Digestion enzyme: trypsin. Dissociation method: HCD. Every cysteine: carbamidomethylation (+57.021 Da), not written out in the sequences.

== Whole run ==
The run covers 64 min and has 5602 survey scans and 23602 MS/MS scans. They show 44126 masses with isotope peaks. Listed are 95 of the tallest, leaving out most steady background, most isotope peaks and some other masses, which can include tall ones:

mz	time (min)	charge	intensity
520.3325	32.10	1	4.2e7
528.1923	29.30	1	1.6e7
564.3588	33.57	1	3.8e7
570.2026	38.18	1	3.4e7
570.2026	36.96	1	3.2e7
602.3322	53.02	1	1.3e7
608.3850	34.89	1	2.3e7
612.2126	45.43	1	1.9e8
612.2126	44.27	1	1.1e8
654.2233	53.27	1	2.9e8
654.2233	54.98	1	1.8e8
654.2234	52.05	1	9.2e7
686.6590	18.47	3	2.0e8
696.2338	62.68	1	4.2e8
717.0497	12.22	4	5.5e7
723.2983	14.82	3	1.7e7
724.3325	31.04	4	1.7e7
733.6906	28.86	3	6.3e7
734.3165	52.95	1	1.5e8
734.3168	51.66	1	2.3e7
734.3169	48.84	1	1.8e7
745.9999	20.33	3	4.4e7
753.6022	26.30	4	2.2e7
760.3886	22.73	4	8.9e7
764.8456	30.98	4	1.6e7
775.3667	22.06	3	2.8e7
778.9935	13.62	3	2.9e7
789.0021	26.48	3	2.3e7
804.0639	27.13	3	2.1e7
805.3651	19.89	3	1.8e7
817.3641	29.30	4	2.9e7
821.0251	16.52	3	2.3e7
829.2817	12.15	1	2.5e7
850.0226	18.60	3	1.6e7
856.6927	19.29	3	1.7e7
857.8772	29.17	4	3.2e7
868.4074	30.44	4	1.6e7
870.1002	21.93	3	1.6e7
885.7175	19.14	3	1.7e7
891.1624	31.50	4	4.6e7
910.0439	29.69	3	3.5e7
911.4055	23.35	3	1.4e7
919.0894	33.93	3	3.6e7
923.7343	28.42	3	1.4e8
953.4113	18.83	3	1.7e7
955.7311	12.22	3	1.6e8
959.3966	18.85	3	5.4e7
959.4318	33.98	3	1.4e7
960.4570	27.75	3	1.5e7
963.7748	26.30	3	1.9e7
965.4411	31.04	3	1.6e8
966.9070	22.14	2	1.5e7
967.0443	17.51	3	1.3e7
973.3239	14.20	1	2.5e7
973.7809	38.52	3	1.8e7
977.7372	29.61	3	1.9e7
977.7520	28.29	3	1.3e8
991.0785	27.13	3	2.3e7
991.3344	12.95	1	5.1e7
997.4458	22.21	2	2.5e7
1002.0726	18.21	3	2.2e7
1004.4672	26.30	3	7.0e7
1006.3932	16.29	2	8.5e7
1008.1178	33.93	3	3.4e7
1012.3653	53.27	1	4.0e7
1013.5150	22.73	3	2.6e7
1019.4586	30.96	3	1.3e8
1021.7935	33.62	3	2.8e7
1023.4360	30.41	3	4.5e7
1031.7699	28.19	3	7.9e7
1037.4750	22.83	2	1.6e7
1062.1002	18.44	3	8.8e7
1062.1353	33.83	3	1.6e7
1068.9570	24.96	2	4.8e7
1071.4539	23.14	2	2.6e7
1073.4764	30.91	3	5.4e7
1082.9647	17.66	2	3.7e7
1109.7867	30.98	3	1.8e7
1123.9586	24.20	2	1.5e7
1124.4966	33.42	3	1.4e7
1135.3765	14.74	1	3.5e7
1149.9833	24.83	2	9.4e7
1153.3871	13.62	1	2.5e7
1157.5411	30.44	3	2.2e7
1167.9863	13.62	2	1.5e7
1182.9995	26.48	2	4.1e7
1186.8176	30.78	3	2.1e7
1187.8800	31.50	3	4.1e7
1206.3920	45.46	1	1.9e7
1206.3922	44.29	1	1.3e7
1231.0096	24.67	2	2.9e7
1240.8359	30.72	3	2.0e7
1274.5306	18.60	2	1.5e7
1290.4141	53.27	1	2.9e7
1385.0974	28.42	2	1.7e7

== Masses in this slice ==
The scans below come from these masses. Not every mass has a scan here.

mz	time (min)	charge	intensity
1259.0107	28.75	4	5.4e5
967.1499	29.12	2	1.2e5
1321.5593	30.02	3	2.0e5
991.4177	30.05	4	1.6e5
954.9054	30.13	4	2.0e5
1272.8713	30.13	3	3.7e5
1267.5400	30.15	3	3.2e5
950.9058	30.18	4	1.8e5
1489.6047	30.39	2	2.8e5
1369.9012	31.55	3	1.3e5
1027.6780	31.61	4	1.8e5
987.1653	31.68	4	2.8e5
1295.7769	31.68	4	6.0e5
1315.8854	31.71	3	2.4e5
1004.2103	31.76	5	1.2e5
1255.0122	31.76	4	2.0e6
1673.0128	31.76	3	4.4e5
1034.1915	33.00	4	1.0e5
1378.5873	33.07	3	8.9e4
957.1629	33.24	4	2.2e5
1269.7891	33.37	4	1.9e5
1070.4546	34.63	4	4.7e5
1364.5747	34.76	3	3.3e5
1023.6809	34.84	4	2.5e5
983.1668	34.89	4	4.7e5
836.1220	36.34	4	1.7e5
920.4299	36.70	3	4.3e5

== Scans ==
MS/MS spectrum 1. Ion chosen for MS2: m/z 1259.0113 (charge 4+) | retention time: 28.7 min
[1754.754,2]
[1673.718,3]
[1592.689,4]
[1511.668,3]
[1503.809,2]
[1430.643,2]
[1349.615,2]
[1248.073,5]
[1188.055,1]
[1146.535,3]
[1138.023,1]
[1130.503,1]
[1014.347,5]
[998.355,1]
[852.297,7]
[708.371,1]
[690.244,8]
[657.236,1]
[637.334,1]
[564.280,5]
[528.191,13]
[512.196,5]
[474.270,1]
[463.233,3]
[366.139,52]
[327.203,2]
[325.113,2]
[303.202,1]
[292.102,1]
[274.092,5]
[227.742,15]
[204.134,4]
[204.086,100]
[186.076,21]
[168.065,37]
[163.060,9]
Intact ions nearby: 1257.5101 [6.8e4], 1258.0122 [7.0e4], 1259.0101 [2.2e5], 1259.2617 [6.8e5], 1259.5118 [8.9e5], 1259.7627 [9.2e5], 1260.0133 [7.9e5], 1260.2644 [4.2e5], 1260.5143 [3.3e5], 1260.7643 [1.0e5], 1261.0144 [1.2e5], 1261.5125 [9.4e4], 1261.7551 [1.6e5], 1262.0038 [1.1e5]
Proposed peptides: {"VINFYAGANQSM(+15.99)NVTCVGK plus an N-glycan near 2944 Da; its composition is open": "90%"}
Marked peaks:
204.134 y2
303.202 y3
463.233 y4
564.280 y5
327.203 b3
474.270 b4
637.334 b5
708.371 b6
168.065 ox HexNAc-2H2O
186.076 ox HexNAc-H2O
204.086 ox HexNAc
274.092 ox NeuAc-H2O
292.102 ox NeuAc
366.139 ox HexHexNAc
512.196 ox HexHexNAcFuc
528.191 ox Hex2HexNAc
657.236 ox HexHexNAcNeuAc
1146.535 Y1++
1248.073 Y2++

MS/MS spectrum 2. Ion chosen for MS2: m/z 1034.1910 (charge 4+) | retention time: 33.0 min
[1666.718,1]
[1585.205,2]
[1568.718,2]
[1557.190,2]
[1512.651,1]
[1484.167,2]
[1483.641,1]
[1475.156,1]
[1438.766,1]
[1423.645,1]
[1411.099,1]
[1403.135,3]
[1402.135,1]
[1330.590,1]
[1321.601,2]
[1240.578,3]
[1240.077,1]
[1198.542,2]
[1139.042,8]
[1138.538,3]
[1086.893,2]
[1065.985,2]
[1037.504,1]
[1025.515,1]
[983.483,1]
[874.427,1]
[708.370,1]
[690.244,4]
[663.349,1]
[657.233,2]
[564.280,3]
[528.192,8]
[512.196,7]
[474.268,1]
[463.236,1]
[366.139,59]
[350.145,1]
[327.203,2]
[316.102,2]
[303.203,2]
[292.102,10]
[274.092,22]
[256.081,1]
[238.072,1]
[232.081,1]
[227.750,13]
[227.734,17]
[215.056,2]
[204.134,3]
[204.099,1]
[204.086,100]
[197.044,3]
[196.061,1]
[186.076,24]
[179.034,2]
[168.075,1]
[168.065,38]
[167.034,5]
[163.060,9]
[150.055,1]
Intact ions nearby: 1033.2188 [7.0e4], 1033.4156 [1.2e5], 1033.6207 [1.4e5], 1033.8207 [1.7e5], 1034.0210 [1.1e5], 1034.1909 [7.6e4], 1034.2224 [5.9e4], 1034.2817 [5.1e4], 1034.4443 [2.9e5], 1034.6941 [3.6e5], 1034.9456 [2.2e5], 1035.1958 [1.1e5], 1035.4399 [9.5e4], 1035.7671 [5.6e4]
Proposed peptides: no confident match

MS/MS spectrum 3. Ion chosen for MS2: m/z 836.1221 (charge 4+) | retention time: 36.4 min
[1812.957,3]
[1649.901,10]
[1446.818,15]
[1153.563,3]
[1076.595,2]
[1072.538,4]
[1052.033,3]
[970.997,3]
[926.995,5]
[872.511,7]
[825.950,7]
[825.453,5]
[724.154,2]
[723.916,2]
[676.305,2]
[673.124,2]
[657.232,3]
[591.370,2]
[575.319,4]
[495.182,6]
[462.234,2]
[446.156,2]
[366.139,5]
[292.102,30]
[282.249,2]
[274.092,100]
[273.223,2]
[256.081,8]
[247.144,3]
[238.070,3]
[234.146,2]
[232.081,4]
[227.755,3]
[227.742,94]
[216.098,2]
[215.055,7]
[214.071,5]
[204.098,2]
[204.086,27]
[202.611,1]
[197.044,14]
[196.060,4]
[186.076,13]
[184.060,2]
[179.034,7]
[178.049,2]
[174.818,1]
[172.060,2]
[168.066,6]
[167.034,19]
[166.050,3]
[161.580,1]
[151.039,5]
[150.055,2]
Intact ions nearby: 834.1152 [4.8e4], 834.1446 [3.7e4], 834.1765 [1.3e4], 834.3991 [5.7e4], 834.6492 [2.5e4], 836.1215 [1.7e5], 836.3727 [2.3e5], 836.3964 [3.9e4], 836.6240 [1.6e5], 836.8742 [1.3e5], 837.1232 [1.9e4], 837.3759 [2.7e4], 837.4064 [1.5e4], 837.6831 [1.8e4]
Proposed peptides: none found

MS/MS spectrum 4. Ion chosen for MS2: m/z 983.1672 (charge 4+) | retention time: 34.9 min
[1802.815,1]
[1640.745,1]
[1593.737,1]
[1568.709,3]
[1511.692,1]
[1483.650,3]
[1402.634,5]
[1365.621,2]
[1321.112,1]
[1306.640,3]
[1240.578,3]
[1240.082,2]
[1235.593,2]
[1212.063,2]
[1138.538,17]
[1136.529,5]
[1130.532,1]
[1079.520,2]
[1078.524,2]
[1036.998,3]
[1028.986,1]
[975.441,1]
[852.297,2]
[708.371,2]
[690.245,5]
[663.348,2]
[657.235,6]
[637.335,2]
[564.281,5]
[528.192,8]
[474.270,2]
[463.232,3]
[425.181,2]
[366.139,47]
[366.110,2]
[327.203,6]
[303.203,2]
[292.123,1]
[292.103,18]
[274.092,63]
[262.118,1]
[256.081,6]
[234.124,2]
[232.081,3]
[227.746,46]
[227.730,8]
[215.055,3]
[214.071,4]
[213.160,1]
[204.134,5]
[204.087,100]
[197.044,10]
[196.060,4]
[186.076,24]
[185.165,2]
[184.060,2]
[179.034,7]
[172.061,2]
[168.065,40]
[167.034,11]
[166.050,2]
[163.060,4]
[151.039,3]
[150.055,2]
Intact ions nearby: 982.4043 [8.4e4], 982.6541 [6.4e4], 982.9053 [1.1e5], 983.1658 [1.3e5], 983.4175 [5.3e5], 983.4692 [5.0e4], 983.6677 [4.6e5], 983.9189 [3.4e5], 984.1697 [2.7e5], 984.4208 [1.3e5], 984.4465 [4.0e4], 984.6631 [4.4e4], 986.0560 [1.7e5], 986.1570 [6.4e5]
Proposed peptides: {"VINFYAGANQSMNVTCVGK with an N-glycan of composition HexNAc3Hex5Fuc1NeuAc1 (+1856.656 Da) (unlocalised)": "90%"}
Marked peaks:
204.134 y2
303.203 y3
463.232 y4
564.281 y5
663.348 y6
1365.621 y13
213.160 b2
327.203 b3
474.270 b4
637.335 b5
708.371 b6
1078.524 b10
1593.737 b15-NH3
185.165 a2
168.065 ox HexNAc-2H2O
186.076 ox HexNAc-H2O
204.087 ox HexNAc
274.092 ox NeuAc-H2O
292.103 ox NeuAc
366.139 ox HexHexNAc
528.192 ox Hex2HexNAc
657.235 ox HexHexNAcNeuAc
1036.998 Y0++
1138.538 Y1++
1240.082 Y2++
1321.112 Y3++
234.124 internal-NF-CO
262.118 internal-NF
425.181 internal-NFY
1079.520 b10 13C
1240.578 Y2++ 13C

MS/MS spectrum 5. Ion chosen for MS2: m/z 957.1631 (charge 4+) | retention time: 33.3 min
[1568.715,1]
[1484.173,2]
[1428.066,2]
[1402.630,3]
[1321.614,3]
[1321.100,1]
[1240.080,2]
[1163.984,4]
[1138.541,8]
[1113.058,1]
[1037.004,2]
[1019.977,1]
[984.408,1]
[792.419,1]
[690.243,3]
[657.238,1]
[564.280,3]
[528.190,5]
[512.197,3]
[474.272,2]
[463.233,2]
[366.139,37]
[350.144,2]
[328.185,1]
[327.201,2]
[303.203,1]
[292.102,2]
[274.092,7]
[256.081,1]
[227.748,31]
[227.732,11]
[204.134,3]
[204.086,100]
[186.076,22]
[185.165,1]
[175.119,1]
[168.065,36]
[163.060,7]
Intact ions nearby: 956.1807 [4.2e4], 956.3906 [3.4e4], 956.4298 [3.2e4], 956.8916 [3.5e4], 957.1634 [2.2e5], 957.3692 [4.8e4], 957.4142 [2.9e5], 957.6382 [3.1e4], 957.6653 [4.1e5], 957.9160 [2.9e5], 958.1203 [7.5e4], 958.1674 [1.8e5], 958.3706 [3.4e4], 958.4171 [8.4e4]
Proposed peptides: {"VINFYAGANQSMNVTCVGK carrying about 1753 Da of N-glycan of unsettled composition": "90%"}
Marked peaks:
204.134 y2
303.203 y3
463.233 y4
564.280 y5
327.201 b3
474.272 b4
185.165 a2
168.065 ox HexNAc-2H2O
186.076 ox HexNAc-H2O
204.086 ox HexNAc
366.139 ox HexHexNAc
512.197 ox HexHexNAcFuc
528.190 ox Hex2HexNAc
1037.004 Y0++
1138.541 Y1++
1240.080 Y2++
1321.100 Y3++

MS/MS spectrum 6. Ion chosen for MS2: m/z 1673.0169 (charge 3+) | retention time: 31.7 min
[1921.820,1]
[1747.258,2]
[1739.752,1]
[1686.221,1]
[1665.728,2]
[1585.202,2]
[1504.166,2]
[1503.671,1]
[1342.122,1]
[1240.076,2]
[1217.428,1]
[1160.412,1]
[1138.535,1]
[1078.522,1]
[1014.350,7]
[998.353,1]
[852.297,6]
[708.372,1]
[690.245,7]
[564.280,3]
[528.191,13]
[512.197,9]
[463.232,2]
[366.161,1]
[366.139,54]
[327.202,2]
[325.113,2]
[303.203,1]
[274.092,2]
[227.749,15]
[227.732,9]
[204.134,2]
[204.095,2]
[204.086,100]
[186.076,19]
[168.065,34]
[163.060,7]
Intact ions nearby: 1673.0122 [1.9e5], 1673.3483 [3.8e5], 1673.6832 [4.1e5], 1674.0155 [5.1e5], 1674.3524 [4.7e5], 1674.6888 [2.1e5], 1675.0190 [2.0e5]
Proposed peptides: {"VINFYAGANQSMNVTCVGK with an N-glycan of about 2944 Da, composition not settled": "90%"}
Marked peaks:
204.134 y2
303.203 y3
463.232 y4
564.280 y5
327.202 b3
708.372 b6
1078.522 b10
168.065 ox HexNAc-2H2O
186.076 ox HexNAc-H2O
204.086 ox HexNAc
274.092 ox NeuAc-H2O
366.139 ox HexHexNAc
512.197 ox HexHexNAcFuc
528.191 ox Hex2HexNAc
1138.535 Y1++
1240.076 Y2++

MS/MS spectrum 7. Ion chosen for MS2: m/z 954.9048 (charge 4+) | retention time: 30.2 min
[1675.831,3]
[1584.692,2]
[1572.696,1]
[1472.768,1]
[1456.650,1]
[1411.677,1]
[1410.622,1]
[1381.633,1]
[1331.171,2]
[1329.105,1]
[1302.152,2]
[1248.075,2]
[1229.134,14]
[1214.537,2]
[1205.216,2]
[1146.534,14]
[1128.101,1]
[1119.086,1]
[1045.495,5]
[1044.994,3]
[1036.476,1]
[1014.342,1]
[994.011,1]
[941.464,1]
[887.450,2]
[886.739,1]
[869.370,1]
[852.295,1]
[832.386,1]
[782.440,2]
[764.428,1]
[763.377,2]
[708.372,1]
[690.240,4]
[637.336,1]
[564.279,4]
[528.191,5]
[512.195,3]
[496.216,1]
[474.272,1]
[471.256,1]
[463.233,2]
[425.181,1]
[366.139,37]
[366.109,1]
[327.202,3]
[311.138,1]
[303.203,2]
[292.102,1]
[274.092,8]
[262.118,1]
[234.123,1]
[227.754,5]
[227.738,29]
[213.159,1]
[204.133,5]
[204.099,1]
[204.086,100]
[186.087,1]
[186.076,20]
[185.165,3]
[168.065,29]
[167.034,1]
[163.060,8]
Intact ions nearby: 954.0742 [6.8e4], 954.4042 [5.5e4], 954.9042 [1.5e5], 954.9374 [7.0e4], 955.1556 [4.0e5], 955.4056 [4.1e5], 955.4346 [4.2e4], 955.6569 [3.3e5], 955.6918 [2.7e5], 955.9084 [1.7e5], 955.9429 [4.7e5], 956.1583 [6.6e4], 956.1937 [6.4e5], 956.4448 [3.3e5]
Proposed peptides: {"VINFYAGANQSM(+15.99)NVTCVGK plus an N-glycan near 1728 Da; its composition is open": "90%"}
Marked peaks:
204.133 y2
303.203 y3
463.233 y4
564.279 y5
1381.633 y13
213.159 b2
327.202 b3
474.272 b4
637.336 b5
708.372 b6
185.165 a2
168.065 ox HexNAc-2H2O
186.076 ox HexNAc-H2O
204.086 ox HexNAc
366.139 ox HexHexNAc
512.195 ox HexHexNAcFuc
528.191 ox Hex2HexNAc
832.386 Y2+++
1044.994 Y0++
1146.534 Y1++
1248.075 Y2++
1329.105 Y3++
186.087 internal-AN
234.123 internal-NF-CO
262.118 internal-NF
311.138 internal-FY
425.181 internal-NFY
496.216 internal-NFYA
1045.495 Y0++ 13C

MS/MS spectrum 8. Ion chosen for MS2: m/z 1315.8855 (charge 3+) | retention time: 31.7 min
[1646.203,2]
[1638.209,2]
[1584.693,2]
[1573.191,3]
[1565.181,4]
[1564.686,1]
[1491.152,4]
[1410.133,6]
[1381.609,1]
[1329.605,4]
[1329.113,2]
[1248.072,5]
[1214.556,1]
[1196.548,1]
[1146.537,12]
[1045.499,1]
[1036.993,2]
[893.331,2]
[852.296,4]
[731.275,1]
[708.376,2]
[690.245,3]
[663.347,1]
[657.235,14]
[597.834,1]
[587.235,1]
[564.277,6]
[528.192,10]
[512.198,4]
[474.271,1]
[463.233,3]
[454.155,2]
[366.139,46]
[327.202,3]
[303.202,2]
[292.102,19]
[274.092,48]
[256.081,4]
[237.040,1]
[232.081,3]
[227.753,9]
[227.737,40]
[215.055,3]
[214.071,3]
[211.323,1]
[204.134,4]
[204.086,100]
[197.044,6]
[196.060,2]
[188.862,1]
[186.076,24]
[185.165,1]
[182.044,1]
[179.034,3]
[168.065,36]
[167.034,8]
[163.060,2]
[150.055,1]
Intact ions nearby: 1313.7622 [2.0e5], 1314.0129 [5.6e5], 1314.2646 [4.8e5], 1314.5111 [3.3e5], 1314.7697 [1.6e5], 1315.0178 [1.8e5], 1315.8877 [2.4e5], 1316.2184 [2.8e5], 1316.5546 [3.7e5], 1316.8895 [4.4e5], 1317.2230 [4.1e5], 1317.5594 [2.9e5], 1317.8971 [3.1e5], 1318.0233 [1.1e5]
Proposed peptides: {"VINFYAGANQSM(+15.99)NVTCVGK and an N-glycan of composition HexNAc3Hex5Fuc1NeuAc1 (+1856.656 Da), position not fixed by the fragments": "90%"}
Marked peaks:
204.134 y2
303.202 y3
463.233 y4
564.277 y5
663.347 y6
1381.609 y13
327.202 b3
474.271 b4
708.376 b6
185.165 a2
168.065 ox HexNAc-2H2O
186.076 ox HexNAc-H2O
204.086 ox HexNAc
274.092 ox NeuAc-H2O
292.102 ox NeuAc
366.139 ox HexHexNAc
512.198 ox HexHexNAcFuc
528.192 ox Hex2HexNAc
657.235 ox HexHexNAcNeuAc
1146.537 Y1++
1248.072 Y2++
1329.113 Y3++
1410.133 Y4++
1491.152 Y5++
1329.605 Y3++ 13C

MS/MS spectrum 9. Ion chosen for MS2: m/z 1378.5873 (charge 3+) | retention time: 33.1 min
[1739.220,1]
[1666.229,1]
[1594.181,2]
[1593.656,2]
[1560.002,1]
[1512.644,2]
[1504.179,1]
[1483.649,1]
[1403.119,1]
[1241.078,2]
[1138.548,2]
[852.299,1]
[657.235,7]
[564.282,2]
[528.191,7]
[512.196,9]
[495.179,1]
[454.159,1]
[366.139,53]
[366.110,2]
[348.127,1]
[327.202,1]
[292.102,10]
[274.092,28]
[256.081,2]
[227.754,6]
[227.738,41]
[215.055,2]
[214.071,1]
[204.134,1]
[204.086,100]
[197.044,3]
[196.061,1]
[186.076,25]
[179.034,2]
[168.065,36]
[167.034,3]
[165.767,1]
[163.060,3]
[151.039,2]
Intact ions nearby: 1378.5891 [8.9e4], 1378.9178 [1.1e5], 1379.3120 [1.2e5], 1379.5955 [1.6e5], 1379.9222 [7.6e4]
Proposed peptides: unknown

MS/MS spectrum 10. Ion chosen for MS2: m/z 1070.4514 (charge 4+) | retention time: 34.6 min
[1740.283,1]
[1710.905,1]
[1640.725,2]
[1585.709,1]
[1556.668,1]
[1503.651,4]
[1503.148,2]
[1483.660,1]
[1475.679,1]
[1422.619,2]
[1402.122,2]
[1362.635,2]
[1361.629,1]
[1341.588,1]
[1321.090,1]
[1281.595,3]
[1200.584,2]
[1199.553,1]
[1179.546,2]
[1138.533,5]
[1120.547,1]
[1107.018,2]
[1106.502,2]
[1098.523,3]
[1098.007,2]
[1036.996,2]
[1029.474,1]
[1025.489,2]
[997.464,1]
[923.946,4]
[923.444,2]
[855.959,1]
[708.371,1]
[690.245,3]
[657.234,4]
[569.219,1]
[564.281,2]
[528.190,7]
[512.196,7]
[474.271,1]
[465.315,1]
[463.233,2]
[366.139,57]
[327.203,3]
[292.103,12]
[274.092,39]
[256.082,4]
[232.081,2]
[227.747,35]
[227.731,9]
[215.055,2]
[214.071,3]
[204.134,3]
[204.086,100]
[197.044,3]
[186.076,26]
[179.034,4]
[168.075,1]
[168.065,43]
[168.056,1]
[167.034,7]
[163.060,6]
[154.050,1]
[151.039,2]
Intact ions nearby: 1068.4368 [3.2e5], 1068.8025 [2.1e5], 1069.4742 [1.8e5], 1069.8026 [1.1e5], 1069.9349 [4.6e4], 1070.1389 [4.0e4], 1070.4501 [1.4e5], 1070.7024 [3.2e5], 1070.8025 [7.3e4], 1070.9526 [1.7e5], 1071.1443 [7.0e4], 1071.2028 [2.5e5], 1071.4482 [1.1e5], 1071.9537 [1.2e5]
Proposed peptides: {"VINFYAGANQSMNVTCVGK, glycosylated (about 2206 Da of glycan, composition uncertain)": "90%"}
Marked peaks:
204.134 y2
463.233 y4
564.281 y5
327.203 b3
474.271 b4
708.371 b6
1106.502 y10-NH3
168.065 ox HexNAc-2H2O
186.076 ox HexNAc-H2O
204.086 ox HexNAc
274.092 ox NeuAc-H2O
292.103 ox NeuAc
366.139 ox HexHexNAc
512.196 ox HexHexNAcFuc
528.190 ox Hex2HexNAc
657.234 ox HexHexNAcNeuAc
1036.996 Y0++
1138.533 Y1++
1402.122 Y4++

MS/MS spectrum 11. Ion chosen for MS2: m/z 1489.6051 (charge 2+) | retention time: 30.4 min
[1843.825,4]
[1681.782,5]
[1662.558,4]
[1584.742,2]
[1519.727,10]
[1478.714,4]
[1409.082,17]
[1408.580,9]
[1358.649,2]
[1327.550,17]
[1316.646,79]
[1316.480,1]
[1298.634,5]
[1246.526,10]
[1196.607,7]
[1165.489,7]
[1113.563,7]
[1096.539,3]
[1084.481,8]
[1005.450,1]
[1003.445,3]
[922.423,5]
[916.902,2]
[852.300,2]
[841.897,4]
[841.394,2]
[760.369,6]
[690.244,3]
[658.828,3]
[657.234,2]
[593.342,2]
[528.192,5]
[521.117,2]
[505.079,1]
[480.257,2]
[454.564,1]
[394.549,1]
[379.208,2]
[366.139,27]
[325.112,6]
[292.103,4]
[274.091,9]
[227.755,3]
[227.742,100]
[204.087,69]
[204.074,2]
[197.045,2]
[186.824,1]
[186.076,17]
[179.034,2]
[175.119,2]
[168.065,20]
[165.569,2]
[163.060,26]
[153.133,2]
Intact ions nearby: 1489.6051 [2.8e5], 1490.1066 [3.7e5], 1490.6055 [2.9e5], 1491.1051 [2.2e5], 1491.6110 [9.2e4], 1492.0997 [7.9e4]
Proposed peptides: {"YSGVNLTGFR carrying about 1865 Da of N-glycan of unsettled composition": "90%"}
Marked peaks:
175.119 y1
379.208 y3
480.257 y4
593.342 y5
922.423 b9-NH3
168.065 ox HexNAc-2H2O
186.076 ox HexNAc-H2O
204.087 ox HexNAc
366.139 ox HexHexNAc
528.192 ox Hex2HexNAc
658.828 Y1++
760.369 Y2++
841.394 Y3++
1003.445 Y5++
1113.563 Y0
1316.646 Y1
1519.727 Y2
1681.782 Y3
1843.825 Y4

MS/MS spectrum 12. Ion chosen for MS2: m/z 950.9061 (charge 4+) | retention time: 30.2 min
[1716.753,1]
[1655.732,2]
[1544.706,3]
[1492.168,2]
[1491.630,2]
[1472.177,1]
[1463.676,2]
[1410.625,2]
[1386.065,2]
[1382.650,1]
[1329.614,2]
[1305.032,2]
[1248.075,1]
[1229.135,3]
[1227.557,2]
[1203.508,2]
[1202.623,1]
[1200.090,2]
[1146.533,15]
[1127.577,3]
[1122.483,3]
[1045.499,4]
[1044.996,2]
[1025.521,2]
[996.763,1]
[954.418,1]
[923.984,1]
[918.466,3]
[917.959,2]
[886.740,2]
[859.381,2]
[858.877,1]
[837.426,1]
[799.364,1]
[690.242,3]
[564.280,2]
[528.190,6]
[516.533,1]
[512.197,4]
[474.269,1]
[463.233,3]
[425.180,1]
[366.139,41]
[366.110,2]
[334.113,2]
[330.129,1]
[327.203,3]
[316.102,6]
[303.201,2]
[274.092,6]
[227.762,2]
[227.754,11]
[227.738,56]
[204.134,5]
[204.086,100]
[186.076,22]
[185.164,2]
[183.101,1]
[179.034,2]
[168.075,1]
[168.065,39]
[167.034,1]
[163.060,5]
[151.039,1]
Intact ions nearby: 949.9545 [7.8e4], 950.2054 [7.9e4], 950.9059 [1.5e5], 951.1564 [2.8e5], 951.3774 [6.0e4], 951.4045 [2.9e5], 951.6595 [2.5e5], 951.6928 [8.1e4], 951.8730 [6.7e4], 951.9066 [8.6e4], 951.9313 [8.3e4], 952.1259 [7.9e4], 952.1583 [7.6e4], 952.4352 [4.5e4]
Proposed peptides: {"VINFYAGANQSM(+15.99)NVTCVGK, glycosylated (about 1712 Da of glycan, composition uncertain)": "90%"}
Marked peaks:
204.134 y2
303.201 y3
463.233 y4
564.280 y5
327.203 b3
474.269 b4
1122.483 y10-NH3
799.364 y15-H2O++
185.164 a2
168.065 ox HexNAc-2H2O
186.076 ox HexNAc-H2O
204.086 ox HexNAc
366.139 ox HexHexNAc
512.197 ox HexHexNAcFuc
528.190 ox Hex2HexNAc
1044.996 Y0++
1146.533 Y1++
1248.075 Y2++
425.180 internal-NFY
1045.499 Y0++ 13C

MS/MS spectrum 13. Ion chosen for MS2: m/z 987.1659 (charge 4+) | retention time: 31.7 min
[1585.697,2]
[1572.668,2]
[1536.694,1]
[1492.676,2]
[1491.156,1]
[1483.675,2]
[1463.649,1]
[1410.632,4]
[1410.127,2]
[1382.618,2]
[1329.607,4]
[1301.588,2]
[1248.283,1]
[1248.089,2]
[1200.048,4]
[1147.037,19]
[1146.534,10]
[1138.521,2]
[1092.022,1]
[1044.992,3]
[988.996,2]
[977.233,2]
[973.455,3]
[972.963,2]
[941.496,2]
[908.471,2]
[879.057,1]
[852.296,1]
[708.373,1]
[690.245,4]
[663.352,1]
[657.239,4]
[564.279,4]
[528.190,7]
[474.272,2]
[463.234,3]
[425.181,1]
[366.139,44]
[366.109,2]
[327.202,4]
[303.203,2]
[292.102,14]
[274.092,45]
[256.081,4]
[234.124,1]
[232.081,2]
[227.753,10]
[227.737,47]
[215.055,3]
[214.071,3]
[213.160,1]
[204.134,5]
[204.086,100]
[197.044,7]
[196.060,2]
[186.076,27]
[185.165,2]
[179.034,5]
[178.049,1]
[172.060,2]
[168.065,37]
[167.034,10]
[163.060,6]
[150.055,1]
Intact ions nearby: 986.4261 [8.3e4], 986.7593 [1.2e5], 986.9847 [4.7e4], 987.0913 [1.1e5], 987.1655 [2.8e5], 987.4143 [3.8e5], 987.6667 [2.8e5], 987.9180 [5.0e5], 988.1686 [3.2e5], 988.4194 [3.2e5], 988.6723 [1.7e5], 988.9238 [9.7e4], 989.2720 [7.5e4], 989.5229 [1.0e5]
Proposed peptides: {"VINFYAGANQSM(+15.99)NVTCVGK plus an N-glycan near 1857 Da; its composition is open": "90%"}
Marked peaks:
204.134 y2
303.203 y3
463.234 y4
564.279 y5
663.352 y6
213.160 b2
327.202 b3
474.272 b4
708.373 b6
185.165 a2
168.065 ox HexNAc-2H2O
186.076 ox HexNAc-H2O
204.086 ox HexNAc
274.092 ox NeuAc-H2O
292.102 ox NeuAc
366.139 ox HexHexNAc
528.190 ox Hex2HexNAc
657.239 ox HexHexNAcNeuAc
1044.992 Y0++
1146.534 Y1++
1410.127 Y4++
1491.156 Y5++
425.181 internal-NFY
1147.037 Y1++ 13C
1410.632 Y4++ 13C

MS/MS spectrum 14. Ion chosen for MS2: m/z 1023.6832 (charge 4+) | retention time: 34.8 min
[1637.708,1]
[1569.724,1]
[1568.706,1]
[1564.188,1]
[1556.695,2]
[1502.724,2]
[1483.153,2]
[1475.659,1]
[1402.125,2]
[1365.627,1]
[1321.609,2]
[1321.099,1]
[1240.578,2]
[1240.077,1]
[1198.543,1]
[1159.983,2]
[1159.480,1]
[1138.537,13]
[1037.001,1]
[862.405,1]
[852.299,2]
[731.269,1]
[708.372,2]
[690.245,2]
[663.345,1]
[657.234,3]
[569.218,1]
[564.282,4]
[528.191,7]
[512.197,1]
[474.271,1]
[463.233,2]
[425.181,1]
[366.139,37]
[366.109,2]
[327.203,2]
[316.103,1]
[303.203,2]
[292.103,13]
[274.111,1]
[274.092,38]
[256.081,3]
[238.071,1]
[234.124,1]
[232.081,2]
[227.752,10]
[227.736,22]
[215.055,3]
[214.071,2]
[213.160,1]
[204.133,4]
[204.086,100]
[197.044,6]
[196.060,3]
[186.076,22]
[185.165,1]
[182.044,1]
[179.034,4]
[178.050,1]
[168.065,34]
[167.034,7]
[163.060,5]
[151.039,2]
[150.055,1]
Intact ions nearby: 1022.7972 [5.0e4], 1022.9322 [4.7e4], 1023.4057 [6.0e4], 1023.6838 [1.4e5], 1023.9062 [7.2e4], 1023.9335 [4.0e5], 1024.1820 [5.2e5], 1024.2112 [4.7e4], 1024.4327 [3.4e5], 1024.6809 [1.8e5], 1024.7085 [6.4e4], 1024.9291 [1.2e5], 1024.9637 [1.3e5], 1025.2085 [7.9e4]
Proposed peptides: {"VINFYAGANQSMNVTCVGK, carrying an N-glycan of composition HexNAc3Hex6Fuc1NeuAc1 (+2018.708 Da) at an undetermined site": "90%"}
Marked peaks:
204.133 y2
303.203 y3
463.233 y4
564.282 y5
663.345 y6
1365.627 y13
213.160 b2
327.203 b3
474.271 b4
708.372 b6
185.165 a2
168.065 ox HexNAc-2H2O
186.076 ox HexNAc-H2O
204.086 ox HexNAc
274.092 ox NeuAc-H2O
292.103 ox NeuAc
366.139 ox HexHexNAc
512.197 ox HexHexNAcFuc
528.191 ox Hex2HexNAc
657.234 ox HexHexNAcNeuAc
1037.001 Y0++
1138.537 Y1++
1240.077 Y2++
1321.099 Y3++
1402.125 Y4++
1483.153 Y5++
425.181 internal-NFY
1240.578 Y2++ 13C
1321.609 Y3++ 13C

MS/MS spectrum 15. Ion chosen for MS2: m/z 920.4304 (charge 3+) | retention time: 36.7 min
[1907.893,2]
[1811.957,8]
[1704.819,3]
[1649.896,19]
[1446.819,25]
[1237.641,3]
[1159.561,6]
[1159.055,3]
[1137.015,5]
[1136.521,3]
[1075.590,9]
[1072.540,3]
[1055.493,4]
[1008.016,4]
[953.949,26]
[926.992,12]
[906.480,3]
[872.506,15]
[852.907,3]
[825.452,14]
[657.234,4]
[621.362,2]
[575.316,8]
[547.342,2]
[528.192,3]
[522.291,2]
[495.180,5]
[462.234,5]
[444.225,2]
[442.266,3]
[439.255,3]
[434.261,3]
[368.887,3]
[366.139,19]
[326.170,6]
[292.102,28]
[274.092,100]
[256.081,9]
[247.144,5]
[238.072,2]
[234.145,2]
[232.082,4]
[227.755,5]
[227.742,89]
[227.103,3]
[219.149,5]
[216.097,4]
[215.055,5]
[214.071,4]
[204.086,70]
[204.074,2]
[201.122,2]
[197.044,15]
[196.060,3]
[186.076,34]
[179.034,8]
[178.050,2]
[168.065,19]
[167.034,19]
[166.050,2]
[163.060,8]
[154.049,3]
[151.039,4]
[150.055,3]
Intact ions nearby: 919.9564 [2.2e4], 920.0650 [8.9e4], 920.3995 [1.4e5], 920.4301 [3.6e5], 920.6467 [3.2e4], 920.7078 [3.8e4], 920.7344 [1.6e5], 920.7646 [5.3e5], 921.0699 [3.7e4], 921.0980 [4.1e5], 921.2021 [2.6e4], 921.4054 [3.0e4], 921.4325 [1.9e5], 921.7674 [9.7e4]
Proposed peptides: {"VFSQIPEVITVSK, carrying O-linked sugar of composition HexNAc2Hex2NeuAc2 (+1312.455 Da) at an undetermined site": "90%"}
Marked peaks:
234.145 y2
434.261 y4
547.342 y5
872.506 y8
247.144 b2
462.234 b4
575.316 b5
444.225 b4-H2O
219.149 a2
168.065 ox HexNAc-2H2O
186.076 ox HexNAc-H2O
204.086 ox HexNAc
274.092 ox NeuAc-H2O
292.102 ox NeuAc
366.139 ox HexHexNAc
528.192 ox Hex2HexNAc
657.234 ox HexHexNAcNeuAc
825.452 Y1++
1446.819 Y0
1649.896 Y1
201.122 internal-TV
216.097 internal-SQ
227.103 internal-PE
326.170 internal-PEV
439.255 internal-IPEV

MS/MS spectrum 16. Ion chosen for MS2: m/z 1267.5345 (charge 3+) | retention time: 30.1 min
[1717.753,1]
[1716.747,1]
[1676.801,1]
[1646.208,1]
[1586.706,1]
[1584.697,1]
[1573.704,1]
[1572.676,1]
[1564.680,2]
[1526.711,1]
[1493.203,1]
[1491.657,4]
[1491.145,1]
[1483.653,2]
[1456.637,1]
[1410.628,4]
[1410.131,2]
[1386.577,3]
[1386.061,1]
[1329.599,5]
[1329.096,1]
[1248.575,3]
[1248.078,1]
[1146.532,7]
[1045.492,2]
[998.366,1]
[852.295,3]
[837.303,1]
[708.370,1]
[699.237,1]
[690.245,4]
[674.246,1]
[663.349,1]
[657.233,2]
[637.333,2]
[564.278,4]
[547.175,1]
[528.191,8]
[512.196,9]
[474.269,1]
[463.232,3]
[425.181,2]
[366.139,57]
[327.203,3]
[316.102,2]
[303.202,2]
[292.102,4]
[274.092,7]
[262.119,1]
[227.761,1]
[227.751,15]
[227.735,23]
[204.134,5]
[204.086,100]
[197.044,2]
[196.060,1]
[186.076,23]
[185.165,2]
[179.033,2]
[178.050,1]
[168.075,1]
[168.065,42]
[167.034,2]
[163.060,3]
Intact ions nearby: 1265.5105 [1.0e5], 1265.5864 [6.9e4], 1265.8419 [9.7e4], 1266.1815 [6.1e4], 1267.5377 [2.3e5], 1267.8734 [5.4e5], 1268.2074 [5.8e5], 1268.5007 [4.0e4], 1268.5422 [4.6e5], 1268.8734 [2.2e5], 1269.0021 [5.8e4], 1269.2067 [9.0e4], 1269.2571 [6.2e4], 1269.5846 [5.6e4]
Proposed peptides: {"VINFYAGANQSM(+15.99)NVTCVGK, glycosylated (about 1712 Da of glycan, composition uncertain)": "90%"}
Marked peaks:
204.134 y2
303.202 y3
463.232 y4
564.278 y5
663.349 y6
327.203 b3
474.269 b4
637.333 b5
708.370 b6
185.165 a2
168.065 ox HexNAc-2H2O
186.076 ox HexNAc-H2O
204.086 ox HexNAc
366.139 ox HexHexNAc
512.196 ox HexHexNAcFuc
528.191 ox Hex2HexNAc
1146.532 Y1++
1248.078 Y2++
1329.096 Y3++
1410.131 Y4++
1491.145 Y5++
262.119 internal-NF
425.181 internal-NFY
1248.575 Y2++ 13C
1410.628 Y4++ 13C

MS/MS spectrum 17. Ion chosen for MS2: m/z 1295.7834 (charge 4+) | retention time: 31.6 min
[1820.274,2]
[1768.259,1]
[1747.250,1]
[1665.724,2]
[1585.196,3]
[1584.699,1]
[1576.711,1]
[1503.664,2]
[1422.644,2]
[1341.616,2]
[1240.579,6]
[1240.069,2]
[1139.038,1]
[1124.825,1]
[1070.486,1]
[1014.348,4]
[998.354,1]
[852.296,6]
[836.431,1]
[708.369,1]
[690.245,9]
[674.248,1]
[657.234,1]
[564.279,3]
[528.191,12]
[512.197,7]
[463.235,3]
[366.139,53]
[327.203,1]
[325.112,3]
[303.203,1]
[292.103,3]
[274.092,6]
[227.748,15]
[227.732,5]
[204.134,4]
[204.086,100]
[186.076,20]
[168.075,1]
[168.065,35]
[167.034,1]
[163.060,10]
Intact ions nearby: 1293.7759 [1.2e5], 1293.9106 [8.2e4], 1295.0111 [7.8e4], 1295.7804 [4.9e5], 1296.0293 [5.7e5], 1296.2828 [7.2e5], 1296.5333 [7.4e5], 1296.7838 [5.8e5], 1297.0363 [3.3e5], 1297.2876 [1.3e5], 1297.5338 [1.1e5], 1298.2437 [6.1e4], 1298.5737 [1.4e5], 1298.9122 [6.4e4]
Proposed peptides: none found

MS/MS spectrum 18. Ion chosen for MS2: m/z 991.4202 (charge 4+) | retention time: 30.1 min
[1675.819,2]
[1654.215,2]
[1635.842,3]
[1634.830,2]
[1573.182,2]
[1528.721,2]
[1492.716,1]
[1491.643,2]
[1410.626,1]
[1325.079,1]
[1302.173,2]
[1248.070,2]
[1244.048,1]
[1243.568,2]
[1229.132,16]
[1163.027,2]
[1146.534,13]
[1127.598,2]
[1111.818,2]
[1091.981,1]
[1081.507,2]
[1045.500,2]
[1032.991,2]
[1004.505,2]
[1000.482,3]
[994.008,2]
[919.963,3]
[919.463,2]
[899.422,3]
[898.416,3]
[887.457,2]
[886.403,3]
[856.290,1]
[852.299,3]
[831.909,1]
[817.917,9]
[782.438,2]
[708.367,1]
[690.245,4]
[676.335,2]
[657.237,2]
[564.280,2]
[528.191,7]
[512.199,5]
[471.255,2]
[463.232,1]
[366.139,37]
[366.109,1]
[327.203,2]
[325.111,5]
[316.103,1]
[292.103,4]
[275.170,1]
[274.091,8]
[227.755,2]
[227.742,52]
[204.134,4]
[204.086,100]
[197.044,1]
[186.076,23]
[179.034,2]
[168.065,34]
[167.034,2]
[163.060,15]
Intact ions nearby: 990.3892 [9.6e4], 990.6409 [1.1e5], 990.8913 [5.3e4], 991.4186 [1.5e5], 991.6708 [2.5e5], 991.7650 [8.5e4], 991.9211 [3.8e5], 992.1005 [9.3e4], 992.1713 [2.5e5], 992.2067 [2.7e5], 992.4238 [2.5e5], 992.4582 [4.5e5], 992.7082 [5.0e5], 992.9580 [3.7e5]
Proposed peptides: {"VINFYAGANQSM(+15.99)NVTCVGK, glycosylated (about 1874 Da of glycan, composition uncertain)": "90%"}
Marked peaks:
204.134 y2
463.232 y4
564.280 y5
327.203 b3
708.367 b6
168.065 ox HexNAc-2H2O
186.076 ox HexNAc-H2O
204.086 ox HexNAc
366.139 ox HexHexNAc
512.199 ox HexHexNAcFuc
528.191 ox Hex2HexNAc
886.403 Y3+++
1146.534 Y1++
1248.070 Y2++

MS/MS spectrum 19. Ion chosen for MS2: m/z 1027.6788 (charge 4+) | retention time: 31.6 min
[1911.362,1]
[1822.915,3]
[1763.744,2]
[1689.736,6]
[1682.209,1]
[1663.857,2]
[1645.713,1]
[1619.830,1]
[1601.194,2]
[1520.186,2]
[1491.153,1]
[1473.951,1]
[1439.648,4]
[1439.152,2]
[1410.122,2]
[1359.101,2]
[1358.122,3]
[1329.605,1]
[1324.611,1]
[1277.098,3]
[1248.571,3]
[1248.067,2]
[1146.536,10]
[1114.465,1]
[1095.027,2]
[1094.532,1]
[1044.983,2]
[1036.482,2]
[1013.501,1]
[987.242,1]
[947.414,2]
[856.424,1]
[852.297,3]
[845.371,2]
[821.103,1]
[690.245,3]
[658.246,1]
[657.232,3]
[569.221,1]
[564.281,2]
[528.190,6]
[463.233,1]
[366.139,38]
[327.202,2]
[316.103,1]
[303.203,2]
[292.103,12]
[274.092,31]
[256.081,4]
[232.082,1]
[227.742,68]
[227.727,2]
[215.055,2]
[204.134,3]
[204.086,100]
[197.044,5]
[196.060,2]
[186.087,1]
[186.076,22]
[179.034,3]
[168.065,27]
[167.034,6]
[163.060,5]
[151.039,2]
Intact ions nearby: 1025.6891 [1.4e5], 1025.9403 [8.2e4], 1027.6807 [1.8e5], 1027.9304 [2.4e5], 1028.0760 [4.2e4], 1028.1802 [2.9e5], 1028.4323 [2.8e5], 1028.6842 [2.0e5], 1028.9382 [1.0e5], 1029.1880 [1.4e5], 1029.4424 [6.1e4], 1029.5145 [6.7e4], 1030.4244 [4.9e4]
Proposed peptides: {"VINFYAGANQSM(+15.99)NVTCVGK carrying about 2019 Da of N-glycan of unsettled composition": "90%"}
Marked peaks:
204.134 y2
303.203 y3
463.233 y4
564.281 y5
327.202 b3
168.065 ox HexNAc-2H2O
186.076 ox HexNAc-H2O
204.086 ox HexNAc
274.092 ox NeuAc-H2O
292.103 ox NeuAc
366.139 ox HexHexNAc
528.190 ox Hex2HexNAc
657.232 ox HexHexNAcNeuAc
1146.536 Y1++
1248.067 Y2++
1410.122 Y4++
1491.153 Y5++
186.087 internal-AN
1248.571 Y2++ 13C

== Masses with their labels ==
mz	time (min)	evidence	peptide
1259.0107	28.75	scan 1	VINFYAGANQSM(+15.99)NVTCVGK carrying about 2944 Da of N-glycan of unsettled composition
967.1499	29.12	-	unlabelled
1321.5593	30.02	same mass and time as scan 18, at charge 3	VINFYAGANQSM(+15.99)NVTCVGK with an N-glycan of about 1874 Da, composition not settled
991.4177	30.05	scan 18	VINFYAGANQSM(+15.99)NVTCVGK plus an N-glycan near 1874 Da; its composition is open
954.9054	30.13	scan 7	VINFYAGANQSM(+15.99)NVTCVGK carrying about 1728 Da of N-glycan of unsettled composition
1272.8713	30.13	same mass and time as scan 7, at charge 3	VINFYAGANQSM(+15.99)NVTCVGK carrying about 1728 Da of N-glycan of unsettled composition
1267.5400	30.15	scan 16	VINFYAGANQSM(+15.99)NVTCVGK carrying about 1712 Da of N-glycan of unsettled composition
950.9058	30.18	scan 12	VINFYAGANQSM(+15.99)NVTCVGK with an N-glycan of about 1712 Da, composition not settled
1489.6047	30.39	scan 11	YSGVNLTGFR plus an N-glycan near 1865 Da; its composition is open
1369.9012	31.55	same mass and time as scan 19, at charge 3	VINFYAGANQSM(+15.99)NVTCVGK with an N-glycan of about 2019 Da, composition not settled
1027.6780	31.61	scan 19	VINFYAGANQSM(+15.99)NVTCVGK, glycosylated (about 2019 Da of glycan, composition uncertain)
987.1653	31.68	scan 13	VINFYAGANQSM(+15.99)NVTCVGK, glycosylated (about 1857 Da of glycan, composition uncertain)
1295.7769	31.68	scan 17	unlabelled
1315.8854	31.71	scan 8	VINFYAGANQSM(+15.99)NVTCVGK with an N-glycan of composition HexNAc3Hex5Fuc1NeuAc1 (+1856.656 Da); the site is not settled
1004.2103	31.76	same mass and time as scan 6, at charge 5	VINFYAGANQSMNVTCVGK carrying about 2944 Da of N-glycan of unsettled composition
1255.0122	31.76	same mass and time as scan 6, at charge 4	VINFYAGANQSMNVTCVGK with an N-glycan of about 2944 Da, composition not settled
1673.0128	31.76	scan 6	VINFYAGANQSMNVTCVGK carrying about 2944 Da of N-glycan of unsettled composition
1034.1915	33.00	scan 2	unlabelled
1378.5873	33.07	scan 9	unlabelled
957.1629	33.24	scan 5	VINFYAGANQSMNVTCVGK plus an N-glycan near 1753 Da; its composition is open
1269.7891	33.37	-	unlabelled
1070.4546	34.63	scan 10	VINFYAGANQSMNVTCVGK with an N-glycan of about 2206 Da, composition not settled
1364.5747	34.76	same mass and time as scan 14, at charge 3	VINFYAGANQSMNVTCVGK plus an N-glycan of composition HexNAc3Hex6Fuc1NeuAc1 (+2018.708 Da), site not determined
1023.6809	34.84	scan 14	VINFYAGANQSMNVTCVGK with an N-glycan of composition HexNAc3Hex6Fuc1NeuAc1 (+2018.708 Da) (unlocalised)
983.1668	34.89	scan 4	VINFYAGANQSMNVTCVGK and an N-glycan of composition HexNAc3Hex5Fuc1NeuAc1 (+1856.656 Da), position not fixed by the fragments
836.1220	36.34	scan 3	unlabelled
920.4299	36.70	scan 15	VFSQIPEVITVSK with O-linked sugar of composition HexNAc2Hex2NeuAc2 (+1312.455 Da) (unlocalised)